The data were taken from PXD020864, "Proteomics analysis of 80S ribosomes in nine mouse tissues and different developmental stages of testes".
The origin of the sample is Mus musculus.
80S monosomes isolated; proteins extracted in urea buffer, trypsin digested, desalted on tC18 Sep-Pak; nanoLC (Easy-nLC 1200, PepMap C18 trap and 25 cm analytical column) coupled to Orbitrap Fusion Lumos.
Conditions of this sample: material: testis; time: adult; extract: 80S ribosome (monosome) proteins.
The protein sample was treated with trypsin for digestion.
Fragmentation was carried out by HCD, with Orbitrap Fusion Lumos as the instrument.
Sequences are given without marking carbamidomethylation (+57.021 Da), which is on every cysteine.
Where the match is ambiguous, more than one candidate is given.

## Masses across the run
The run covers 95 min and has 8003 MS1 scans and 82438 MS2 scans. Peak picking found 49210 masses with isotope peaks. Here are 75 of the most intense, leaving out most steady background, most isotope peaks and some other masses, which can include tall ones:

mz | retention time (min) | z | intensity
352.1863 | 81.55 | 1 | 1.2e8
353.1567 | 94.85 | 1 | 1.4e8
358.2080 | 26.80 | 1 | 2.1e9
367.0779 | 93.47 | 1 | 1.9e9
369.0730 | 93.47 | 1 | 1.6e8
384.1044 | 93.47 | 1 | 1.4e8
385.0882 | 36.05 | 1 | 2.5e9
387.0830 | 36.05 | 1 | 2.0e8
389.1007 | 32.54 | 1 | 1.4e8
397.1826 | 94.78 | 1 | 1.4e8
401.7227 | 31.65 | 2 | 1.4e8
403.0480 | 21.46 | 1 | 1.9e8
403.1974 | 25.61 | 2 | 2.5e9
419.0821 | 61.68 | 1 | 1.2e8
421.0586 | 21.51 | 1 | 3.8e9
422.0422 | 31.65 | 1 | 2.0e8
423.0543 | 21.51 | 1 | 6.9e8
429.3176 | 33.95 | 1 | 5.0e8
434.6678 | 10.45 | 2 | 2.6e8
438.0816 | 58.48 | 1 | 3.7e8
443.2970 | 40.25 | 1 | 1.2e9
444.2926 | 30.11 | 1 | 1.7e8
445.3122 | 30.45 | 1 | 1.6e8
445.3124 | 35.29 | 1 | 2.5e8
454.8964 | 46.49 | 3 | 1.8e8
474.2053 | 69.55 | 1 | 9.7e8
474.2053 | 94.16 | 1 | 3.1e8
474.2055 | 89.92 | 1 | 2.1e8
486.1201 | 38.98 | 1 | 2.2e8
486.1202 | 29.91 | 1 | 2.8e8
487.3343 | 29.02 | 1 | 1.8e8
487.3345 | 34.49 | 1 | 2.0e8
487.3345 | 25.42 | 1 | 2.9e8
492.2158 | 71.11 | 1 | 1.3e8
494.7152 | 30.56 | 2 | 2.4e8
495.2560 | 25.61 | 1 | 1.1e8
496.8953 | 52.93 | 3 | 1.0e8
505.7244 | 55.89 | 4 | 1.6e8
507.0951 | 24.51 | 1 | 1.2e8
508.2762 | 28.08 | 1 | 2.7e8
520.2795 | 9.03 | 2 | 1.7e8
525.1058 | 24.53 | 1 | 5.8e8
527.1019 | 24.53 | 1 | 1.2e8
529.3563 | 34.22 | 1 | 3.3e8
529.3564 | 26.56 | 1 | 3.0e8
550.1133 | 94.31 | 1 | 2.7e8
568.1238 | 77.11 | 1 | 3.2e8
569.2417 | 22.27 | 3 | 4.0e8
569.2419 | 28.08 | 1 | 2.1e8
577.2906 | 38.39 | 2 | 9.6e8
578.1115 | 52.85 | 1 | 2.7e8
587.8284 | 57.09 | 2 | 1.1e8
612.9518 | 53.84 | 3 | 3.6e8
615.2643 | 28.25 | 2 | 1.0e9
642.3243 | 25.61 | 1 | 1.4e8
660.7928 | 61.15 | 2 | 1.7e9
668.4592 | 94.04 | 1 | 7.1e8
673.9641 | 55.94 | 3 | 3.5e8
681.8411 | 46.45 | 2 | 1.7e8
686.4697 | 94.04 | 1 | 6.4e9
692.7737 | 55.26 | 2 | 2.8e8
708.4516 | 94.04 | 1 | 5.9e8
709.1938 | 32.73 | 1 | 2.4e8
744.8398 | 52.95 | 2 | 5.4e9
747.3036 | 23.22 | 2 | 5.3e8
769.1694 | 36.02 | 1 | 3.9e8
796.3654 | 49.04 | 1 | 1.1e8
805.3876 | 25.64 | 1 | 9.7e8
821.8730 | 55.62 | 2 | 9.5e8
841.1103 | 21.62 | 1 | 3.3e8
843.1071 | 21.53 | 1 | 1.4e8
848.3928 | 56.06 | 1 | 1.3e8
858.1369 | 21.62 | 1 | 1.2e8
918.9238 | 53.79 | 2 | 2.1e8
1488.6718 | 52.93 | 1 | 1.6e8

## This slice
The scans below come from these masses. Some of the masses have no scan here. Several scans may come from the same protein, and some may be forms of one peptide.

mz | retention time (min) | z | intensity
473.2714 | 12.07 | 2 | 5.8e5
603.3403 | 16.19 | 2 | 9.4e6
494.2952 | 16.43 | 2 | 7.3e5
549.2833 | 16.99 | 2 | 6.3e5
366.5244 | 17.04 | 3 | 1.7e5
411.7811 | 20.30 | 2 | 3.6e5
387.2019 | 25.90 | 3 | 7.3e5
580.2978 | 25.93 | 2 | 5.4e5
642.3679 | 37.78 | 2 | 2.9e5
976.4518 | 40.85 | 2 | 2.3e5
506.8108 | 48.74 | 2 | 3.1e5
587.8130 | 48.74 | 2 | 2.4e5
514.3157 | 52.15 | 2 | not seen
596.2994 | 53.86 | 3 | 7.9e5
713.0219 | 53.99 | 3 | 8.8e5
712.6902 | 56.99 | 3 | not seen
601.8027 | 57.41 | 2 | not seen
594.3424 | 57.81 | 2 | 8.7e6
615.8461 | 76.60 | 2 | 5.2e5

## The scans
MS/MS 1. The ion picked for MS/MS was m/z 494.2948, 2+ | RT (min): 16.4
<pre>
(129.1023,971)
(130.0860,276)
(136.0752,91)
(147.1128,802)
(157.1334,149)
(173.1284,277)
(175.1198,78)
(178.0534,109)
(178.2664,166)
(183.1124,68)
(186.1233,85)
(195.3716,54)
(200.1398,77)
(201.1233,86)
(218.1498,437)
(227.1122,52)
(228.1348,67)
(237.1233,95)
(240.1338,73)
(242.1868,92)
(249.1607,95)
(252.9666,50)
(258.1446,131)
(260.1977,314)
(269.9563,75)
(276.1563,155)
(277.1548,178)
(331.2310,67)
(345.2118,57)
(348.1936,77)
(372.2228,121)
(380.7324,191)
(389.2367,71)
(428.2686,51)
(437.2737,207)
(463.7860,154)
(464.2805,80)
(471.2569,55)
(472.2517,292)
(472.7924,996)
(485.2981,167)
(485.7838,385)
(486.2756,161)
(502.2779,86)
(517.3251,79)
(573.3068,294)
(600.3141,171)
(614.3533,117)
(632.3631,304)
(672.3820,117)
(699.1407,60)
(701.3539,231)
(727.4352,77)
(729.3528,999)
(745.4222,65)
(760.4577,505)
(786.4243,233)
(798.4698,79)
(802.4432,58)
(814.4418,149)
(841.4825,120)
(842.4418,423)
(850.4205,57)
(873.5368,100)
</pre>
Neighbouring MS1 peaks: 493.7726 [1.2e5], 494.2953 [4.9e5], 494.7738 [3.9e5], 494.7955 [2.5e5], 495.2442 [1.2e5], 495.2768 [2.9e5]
Best hit: (+43.01)-ALKDKIEK
P(correct): 85%
Matched peaks: y1-H2O (129.1023) | y1-NH3 (130.0860) | y1 (147.1128) | a2 (200.1398) | b2 (228.1348) | y2-H2O (258.1446) | y2 (276.1563) | y6-NH3(2+) (372.2228) | y6(2+) (380.7324) | y3 (389.2367) | y7-H2O(2+) (428.2686) | y7(2+) (437.2737) | b4 (471.2569) | prec-NH3(2+) (485.7838) | y5-H2O (614.3533) | y5 (632.3631) | y6 (760.4577) | b7 (841.4825) | y7 (873.5368)

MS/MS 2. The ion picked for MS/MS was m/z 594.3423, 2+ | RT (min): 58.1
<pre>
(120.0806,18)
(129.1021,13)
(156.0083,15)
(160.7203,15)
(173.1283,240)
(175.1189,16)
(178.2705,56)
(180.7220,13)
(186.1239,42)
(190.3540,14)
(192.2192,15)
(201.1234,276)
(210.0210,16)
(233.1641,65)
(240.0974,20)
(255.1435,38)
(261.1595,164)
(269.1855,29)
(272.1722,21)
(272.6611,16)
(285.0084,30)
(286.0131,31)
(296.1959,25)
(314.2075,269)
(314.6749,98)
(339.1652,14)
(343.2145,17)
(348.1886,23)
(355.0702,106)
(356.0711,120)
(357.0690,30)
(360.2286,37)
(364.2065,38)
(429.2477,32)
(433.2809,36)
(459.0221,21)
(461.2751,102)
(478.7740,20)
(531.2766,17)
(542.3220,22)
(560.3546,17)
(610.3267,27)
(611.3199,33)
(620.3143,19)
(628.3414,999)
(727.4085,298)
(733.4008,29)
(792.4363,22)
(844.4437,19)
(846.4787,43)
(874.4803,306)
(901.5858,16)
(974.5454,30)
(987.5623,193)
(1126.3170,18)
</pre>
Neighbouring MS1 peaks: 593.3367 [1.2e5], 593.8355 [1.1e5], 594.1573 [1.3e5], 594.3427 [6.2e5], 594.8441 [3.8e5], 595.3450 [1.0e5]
Best hit: SILFVPTSAPR
P(correct): 99%
Matched peaks: Imm-F (120.0806) | a2 (173.1283) | y1 (175.1189) | b2 (201.1234) | internal LF-CO (233.1641) | y2-NH3 (255.1435) | internal LF (261.1595) | y2 (272.1722) | b3-H2O (296.1959) | b3 (314.2075) | y6(2+) (314.6749) | internal LFV (360.2286) | y7(2+) (364.2065) | a4 (433.2809) | b4 (461.2751) | y6-H2O (610.3267) | y6-NH3 (611.3199) | y6 (628.3414) | y7 (727.4085) | y8 (874.4803) | y9 (987.5623)

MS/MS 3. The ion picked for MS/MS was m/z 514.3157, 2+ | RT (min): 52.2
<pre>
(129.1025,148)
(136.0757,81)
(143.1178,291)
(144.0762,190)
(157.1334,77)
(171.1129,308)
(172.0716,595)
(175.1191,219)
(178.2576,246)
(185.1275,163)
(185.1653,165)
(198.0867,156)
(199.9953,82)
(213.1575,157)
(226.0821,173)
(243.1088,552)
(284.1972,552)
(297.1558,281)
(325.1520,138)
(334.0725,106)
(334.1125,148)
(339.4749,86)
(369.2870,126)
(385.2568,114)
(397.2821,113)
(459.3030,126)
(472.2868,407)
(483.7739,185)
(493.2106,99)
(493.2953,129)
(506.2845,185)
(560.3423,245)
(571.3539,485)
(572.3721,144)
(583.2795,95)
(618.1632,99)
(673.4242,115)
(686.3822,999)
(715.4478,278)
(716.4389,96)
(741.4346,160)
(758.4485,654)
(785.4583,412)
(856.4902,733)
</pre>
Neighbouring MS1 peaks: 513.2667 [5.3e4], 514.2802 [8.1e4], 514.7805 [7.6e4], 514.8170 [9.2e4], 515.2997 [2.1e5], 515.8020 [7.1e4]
Best hit: no confident match

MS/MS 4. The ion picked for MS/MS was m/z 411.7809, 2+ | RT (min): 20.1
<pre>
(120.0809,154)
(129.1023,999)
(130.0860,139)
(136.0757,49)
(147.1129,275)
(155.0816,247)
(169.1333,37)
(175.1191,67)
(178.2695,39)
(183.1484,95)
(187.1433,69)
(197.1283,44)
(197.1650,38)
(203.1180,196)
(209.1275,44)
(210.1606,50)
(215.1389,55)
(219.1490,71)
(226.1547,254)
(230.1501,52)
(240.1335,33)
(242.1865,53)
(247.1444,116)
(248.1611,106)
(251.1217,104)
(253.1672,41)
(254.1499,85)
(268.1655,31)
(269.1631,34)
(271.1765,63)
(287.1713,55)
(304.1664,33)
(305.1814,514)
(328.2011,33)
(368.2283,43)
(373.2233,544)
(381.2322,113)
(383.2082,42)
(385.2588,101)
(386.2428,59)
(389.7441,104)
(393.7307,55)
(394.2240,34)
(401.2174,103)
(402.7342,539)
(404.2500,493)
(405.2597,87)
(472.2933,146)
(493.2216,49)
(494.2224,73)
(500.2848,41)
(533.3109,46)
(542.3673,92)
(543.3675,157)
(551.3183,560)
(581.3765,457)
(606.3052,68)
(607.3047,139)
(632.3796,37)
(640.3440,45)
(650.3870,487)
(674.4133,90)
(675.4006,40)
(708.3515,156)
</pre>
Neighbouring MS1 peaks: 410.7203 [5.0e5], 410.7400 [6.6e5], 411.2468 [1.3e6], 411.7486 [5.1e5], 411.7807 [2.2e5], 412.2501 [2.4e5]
Best hit: unknown

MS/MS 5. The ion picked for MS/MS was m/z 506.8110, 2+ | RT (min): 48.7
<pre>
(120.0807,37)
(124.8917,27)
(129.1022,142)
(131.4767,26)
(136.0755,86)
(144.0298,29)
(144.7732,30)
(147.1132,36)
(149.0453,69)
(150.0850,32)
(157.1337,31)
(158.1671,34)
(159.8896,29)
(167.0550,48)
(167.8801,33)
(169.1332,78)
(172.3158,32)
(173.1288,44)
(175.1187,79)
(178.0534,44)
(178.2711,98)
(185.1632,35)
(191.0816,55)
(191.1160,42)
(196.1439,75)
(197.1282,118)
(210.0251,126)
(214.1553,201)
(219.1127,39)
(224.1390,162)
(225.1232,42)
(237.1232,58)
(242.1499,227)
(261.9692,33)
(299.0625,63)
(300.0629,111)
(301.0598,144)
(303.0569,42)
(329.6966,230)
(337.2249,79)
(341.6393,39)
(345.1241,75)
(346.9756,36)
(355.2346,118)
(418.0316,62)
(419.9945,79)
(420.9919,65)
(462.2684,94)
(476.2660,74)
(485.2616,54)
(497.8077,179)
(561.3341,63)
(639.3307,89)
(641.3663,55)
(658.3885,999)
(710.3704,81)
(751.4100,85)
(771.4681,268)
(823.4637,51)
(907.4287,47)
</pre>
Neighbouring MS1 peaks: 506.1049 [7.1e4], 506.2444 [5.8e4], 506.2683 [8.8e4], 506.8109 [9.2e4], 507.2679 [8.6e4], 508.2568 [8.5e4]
Best hit: QLIPVSSLR
P(correct): 98%
Matched peaks: internal PV-CO (169.1332) | y1 (175.1187) | internal PV (197.1282) | a2 (214.1553) | b2-H2O (224.1390) | b2-NH3 (225.1232) | b2 (242.1499) | y6(2+) (329.6966) | b3-H2O (337.2249) | b3 (355.2346) | y4 (462.2684) | prec-H2O(2+) (497.8077) | y5 (561.3341) | y6-NH3 (641.3663) | y6 (658.3885) | y7 (771.4681)

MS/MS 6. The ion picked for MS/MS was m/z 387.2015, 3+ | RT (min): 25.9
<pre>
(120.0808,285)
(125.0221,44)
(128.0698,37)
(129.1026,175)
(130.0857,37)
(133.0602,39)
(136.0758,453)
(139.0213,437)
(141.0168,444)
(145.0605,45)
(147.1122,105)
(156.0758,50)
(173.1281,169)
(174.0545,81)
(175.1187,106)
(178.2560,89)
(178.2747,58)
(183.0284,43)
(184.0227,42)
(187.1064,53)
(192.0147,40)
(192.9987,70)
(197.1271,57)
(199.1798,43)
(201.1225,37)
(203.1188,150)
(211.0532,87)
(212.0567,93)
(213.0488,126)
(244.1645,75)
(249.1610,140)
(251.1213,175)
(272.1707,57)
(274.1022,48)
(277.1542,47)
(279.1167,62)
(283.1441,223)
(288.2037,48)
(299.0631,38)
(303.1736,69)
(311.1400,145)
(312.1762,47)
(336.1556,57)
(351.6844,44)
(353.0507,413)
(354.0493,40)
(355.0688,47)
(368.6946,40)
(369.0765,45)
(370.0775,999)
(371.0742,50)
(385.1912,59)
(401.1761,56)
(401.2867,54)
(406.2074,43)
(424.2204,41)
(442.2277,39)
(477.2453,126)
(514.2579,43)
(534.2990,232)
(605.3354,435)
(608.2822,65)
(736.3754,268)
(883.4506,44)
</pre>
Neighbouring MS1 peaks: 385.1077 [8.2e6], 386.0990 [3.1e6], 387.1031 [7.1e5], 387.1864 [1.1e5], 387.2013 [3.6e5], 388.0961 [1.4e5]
Best hit: IYFMAGSSRK
P(correct): 99%
Matched peaks: Imm-F (120.0808) | y1-H2O (129.1026) | y1-NH3 (130.0857) | Imm-Y (136.0758) | y1 (147.1122) | a2 (249.1610) | b2 (277.1542) | y6(2+) (303.1736) | y7(2+) (368.6946) | b3-H2O (406.2074) | b3 (424.2204) | y8(2+) (442.2277) | y5 (534.2990) | y6 (605.3354) | b5-H2O (608.2822) | y7 (736.3754) | y8 (883.4506)

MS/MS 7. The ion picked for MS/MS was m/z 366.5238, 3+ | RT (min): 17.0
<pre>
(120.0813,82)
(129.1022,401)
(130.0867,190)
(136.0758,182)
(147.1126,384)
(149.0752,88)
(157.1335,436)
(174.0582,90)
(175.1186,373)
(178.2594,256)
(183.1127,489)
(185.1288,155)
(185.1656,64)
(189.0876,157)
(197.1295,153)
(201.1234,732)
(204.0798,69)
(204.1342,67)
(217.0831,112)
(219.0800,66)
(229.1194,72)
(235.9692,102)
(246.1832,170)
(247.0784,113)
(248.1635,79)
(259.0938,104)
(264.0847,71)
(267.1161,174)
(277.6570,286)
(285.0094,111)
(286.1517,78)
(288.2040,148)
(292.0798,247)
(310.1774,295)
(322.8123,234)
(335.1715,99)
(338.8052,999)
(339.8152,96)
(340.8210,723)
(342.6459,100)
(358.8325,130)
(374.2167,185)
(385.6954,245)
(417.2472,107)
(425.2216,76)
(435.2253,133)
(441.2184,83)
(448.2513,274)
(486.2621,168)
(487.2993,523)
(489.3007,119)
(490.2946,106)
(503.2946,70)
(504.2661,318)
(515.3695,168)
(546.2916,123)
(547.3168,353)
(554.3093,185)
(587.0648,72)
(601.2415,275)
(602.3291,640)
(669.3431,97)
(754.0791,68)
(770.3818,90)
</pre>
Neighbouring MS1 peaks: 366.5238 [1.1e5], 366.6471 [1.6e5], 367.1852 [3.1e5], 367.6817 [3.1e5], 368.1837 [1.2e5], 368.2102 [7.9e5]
Best hit: EVVTDHELR
P(correct): 99%
Matched peaks: y1 (175.1186) | a2 (201.1234) | b2 (229.1194) | y4(2+) (277.6570) | y2 (288.2040) | b3-H2O (310.1774) | y5(2+) (335.1715) | y6(2+) (385.6954) | y3 (417.2472) | y7(2+) (435.2253) | y4 (554.3093) | y6 (770.3818)

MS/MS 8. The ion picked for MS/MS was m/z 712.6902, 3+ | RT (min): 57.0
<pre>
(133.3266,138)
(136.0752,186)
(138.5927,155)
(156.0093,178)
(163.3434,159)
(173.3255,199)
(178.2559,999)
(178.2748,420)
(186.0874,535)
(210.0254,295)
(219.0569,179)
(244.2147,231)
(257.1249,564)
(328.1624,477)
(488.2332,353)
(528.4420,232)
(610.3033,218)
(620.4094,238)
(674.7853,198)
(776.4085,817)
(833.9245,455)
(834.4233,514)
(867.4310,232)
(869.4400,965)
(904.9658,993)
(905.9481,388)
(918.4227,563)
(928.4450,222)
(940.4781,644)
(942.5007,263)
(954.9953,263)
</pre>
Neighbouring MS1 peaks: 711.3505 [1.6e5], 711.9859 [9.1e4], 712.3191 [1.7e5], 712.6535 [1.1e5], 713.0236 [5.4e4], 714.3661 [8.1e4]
Best hit: (+43.01)-AAAAAADGERPGPGPLLVGCSR
P(correct): 35%
Matched peaks: b2 (186.0874) | b3 (257.1249) | b4 (328.1624) | y15(2+) (776.4085) | y16(2+) (833.9245) | y16(2+) 13C (834.4233) | y17(2+) (869.4400) | y18(2+) (904.9658) | y19(2+) (940.4781)

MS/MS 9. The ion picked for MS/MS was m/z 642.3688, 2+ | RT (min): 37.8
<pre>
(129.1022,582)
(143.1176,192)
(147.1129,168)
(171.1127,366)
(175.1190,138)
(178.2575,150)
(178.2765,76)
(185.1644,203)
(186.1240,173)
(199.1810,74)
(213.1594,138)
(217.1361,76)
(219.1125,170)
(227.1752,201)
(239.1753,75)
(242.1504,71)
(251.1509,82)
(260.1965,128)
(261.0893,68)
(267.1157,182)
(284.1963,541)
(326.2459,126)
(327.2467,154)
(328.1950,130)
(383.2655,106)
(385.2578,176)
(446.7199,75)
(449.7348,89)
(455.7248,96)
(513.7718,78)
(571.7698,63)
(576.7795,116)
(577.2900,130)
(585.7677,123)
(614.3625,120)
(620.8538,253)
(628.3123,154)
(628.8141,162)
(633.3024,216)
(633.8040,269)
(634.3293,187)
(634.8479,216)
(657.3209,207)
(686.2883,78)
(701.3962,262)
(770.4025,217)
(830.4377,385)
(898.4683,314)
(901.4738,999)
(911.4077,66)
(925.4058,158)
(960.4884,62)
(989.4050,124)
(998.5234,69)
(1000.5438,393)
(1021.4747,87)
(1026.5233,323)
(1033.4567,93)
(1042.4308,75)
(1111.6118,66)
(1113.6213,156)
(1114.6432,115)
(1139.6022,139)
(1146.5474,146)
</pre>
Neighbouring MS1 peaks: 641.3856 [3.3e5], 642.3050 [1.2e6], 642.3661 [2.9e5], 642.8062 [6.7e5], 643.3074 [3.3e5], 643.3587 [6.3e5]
Best hit: AVLVAESTQPIR
P(correct): 99%
Matched peaks: a2 (143.1176) | b2 (171.1127) | y1 (175.1190) | b3 (284.1963) | b4 (383.2655) | y3 (385.2578) | y5 (614.3625) | y6 (701.3962) | y7 (830.4377) | y8 (901.4738) | y9 (1000.5438) | y10 (1113.6213)

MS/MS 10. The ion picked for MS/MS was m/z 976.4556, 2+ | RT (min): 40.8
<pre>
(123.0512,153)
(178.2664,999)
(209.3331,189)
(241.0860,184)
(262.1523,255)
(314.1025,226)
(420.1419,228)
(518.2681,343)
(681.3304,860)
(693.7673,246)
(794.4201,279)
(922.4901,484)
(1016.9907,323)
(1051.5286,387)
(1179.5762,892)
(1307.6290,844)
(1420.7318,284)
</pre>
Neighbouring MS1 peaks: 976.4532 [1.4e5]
Best hit: AEDSEIQQEQIYQQSR
P(correct): 99%
Matched peaks: y2 (262.1523) | y4 (518.2681) | y5 (681.3304) | y6 (794.4201) | y7 (922.4901) | y8 (1051.5286) | y9 (1179.5762) | y10 (1307.6290) | y11 (1420.7318)

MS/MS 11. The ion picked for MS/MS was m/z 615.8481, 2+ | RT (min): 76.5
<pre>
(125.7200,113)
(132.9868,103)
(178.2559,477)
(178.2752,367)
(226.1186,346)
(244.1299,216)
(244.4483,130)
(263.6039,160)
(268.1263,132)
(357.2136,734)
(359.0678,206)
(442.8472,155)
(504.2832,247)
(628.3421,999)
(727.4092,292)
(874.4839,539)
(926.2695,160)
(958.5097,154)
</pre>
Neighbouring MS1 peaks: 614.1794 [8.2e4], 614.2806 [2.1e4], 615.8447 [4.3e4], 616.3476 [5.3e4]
Best hit: (+43.01)-SILFVPTSAPR
P(correct): 40%
Matched peaks: b2-H2O (226.1186) | b2 (244.1299) | b3 (357.2136) | b4 (504.2832) | y6 (628.3421) | y7 (727.4092) | y8 (874.4839)

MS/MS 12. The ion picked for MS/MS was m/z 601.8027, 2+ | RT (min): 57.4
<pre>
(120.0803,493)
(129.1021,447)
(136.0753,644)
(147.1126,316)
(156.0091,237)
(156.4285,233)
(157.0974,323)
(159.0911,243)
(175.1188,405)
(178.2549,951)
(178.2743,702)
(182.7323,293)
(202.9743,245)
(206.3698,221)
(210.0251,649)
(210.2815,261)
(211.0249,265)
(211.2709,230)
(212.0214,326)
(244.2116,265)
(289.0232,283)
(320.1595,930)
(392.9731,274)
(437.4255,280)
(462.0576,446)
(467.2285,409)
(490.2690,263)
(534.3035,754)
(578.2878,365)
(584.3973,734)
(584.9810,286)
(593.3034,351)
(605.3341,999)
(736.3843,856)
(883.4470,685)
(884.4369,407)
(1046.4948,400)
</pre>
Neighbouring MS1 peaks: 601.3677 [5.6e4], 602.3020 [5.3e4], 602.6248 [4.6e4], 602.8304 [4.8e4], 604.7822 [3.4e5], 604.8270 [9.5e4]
Relative to scan 6, the neutral mass is about 43.01 Da heavier. The peaks in common include that scan's y1, y5, y6, y7 and y8. Shifted by that mass: scan 6's b2 to 320.1595, b3 to 467.2285.
Best hit: (+43.01)-IYFMAGSSRK
P(correct): 90%
Matched peaks: Imm-F (120.0803) | a1 (129.1021) | Imm-Y (136.0753) | y1 (147.1126) | b1 (157.0974) | b2 (320.1595) | b3 (467.2285) | y5 (534.3035) | y6 (605.3341) | y7 (736.3843) | y8 (883.4470) | y9 (1046.4948)

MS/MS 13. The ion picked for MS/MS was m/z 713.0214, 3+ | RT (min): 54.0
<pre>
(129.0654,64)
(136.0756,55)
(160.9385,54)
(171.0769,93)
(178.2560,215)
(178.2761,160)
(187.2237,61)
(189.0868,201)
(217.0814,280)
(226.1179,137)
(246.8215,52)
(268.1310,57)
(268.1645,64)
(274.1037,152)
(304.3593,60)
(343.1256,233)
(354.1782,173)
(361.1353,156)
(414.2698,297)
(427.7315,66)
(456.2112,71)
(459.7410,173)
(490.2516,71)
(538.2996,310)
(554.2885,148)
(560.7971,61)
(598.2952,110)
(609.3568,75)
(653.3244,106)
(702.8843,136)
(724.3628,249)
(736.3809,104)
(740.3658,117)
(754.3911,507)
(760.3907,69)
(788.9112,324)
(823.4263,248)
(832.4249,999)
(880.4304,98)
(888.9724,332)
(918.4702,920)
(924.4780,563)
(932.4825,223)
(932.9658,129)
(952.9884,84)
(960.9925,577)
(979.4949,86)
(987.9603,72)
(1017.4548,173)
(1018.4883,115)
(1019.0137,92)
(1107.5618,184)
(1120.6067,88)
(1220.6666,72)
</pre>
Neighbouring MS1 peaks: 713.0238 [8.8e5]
Best hit: TDGSISGDRQPVTVADYISR
P(correct): 99%
Matched peaks: Imm-Y (136.0756) | a2 (189.0868) | b2 (217.0814) | internal QP (226.1179) | b3 (274.1037) | b4-H2O (343.1256) | b4 (361.1353) | b5-H2O (456.2112) | y4 (538.2996) | y10(2+) (560.7971) | b12-H2O(2+) (598.2952) | y5 (653.3244) | y12(2+) (702.8843) | y6 (724.3628) | y13(2+) (760.3907) | y14(2+) (788.9112) | y7 (823.4263) | y15(2+) (832.4249) | y16(2+) (888.9724) | y8 (924.4780) | y17(2+) (932.4825) | y18(2+) (960.9925) | b10 (1017.4548) | y10 (1120.6067)

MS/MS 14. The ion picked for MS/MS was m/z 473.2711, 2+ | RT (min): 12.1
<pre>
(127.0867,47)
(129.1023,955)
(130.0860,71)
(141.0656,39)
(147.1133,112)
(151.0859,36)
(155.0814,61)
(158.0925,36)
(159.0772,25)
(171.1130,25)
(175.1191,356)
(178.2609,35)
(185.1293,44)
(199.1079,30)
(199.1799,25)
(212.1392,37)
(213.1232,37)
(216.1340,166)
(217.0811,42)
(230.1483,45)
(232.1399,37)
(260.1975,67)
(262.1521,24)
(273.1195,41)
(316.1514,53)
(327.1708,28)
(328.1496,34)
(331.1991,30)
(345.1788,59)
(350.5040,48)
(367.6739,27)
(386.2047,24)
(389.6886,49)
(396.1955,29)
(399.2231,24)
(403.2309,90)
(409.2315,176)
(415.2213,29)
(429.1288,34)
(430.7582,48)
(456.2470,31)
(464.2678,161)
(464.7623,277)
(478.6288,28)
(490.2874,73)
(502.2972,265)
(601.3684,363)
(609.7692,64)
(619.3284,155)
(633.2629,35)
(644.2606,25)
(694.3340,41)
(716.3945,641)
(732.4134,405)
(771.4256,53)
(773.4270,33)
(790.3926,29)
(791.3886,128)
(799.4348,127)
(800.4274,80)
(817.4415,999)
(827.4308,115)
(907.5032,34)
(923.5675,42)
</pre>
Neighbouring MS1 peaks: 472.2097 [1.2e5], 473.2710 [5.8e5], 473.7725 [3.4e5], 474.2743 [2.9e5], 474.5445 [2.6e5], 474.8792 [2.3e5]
Best hit: KTDVVIDR
P(correct): 99%
Matched peaks: y1-NH3 (158.0925) | y1 (175.1191) | b2-H2O (212.1392) | b2-NH3 (213.1232) | internal TD (217.0811) | b2 (230.1483) | y2-NH3 (273.1195) | internal TDV (316.1514) | b3-H2O (327.1708) | b3-NH3 (328.1496) | b3 (345.1788) | y3-NH3 (386.2047) | y3 (403.2309) | internal TDVV (415.2213) | prec-H2O(2+) (464.2678) | prec-NH3(2+) (464.7623) | y4 (502.2972) | y5 (601.3684) | y6 (716.3945) | b7 (771.4256) | y7-H2O (799.4348) | y7 (817.4415)

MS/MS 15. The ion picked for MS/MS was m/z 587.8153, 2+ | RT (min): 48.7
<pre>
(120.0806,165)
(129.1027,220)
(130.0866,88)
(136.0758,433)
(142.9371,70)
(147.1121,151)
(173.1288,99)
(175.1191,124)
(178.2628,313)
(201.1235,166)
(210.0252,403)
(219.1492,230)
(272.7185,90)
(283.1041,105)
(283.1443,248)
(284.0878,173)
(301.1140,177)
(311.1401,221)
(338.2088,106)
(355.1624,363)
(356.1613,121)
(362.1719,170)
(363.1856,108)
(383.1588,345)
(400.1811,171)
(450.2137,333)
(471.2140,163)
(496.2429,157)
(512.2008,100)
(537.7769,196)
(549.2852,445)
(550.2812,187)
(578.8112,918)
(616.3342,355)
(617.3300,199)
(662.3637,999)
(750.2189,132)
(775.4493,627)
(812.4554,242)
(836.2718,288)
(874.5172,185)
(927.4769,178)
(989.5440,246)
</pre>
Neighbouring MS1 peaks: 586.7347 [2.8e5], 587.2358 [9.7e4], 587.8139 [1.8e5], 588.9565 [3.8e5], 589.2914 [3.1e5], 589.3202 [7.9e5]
Best hit: QGDVILVSGMR
P(correct): 99%
Matched peaks: y1 (175.1191) | b3-H2O (283.1041) | b3-NH3 (284.0878) | b3 (301.1140) | y3 (363.1856) | b4-NH3 (383.1588) | b4 (400.1811) | y4 (450.2137) | b5-NH3 (496.2429) | y5 (549.2852) | prec-H2O(2+) (578.8112) | y6 (662.3637) | y7 (775.4493) | b8 (812.4554) | y8 (874.5172) | y9 (989.5440)

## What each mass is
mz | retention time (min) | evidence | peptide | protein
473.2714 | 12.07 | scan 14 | KTDVVIDR | Nmes1
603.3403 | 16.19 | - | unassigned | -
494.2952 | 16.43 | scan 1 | (+43.01)-ALKDKIEK | Hsp90b1
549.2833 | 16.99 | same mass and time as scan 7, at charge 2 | EVVTDHELR | Nup210l
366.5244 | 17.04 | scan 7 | EVVTDHELR | Nup210l
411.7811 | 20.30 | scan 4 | unassigned | -
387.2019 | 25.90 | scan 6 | IYFMAGSSRK | Hsp90b1
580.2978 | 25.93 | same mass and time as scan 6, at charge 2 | IYFMAGSSRK | Hsp90b1
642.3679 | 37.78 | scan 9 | AVLVAESTQPIR | Nup210l
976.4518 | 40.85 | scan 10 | AEDSEIQQEQIYQQSR | UPF0449 protein C19orf25 homolog (Q9D7E4)
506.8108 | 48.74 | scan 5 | QLIPVSSLR | Nup210l
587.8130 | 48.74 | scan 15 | QGDVILVSGMR | Nup210l
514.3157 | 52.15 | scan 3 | unassigned | -
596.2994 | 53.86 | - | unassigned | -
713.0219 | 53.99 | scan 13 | TDGSISGDRQPVTVADYISR | Fxr2
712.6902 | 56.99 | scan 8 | (+43.01)-AAAAAADGERPGPGPLLVGCSR (only a guess) | Fxr2, if the peptide is right
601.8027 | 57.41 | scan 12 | (+43.01)-IYFMAGSSRK | Hsp90b1
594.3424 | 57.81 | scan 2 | SILFVPTSAPR | Hsp90b1
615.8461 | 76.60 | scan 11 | (+43.01)-SILFVPTSAPR (only a guess) | Hsp90b1, if the peptide is right

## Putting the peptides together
- Scans 1, 2, 6 and 12: 3 peptides of Endoplasmin (Hsp90b1, P08113). These scans cover residues 385-395, 538-547 and 626-633 of its 802 residues. Scan 11 may belong here too.
- Scans 5, 7, 9 and 15: 4 peptides of Nuclear pore membrane glycoprotein 210-like (Nup210l, Q9D2F7). These scans cover residues 88-99, 108-116, 209-219 and 782-790 of its 1881 residues.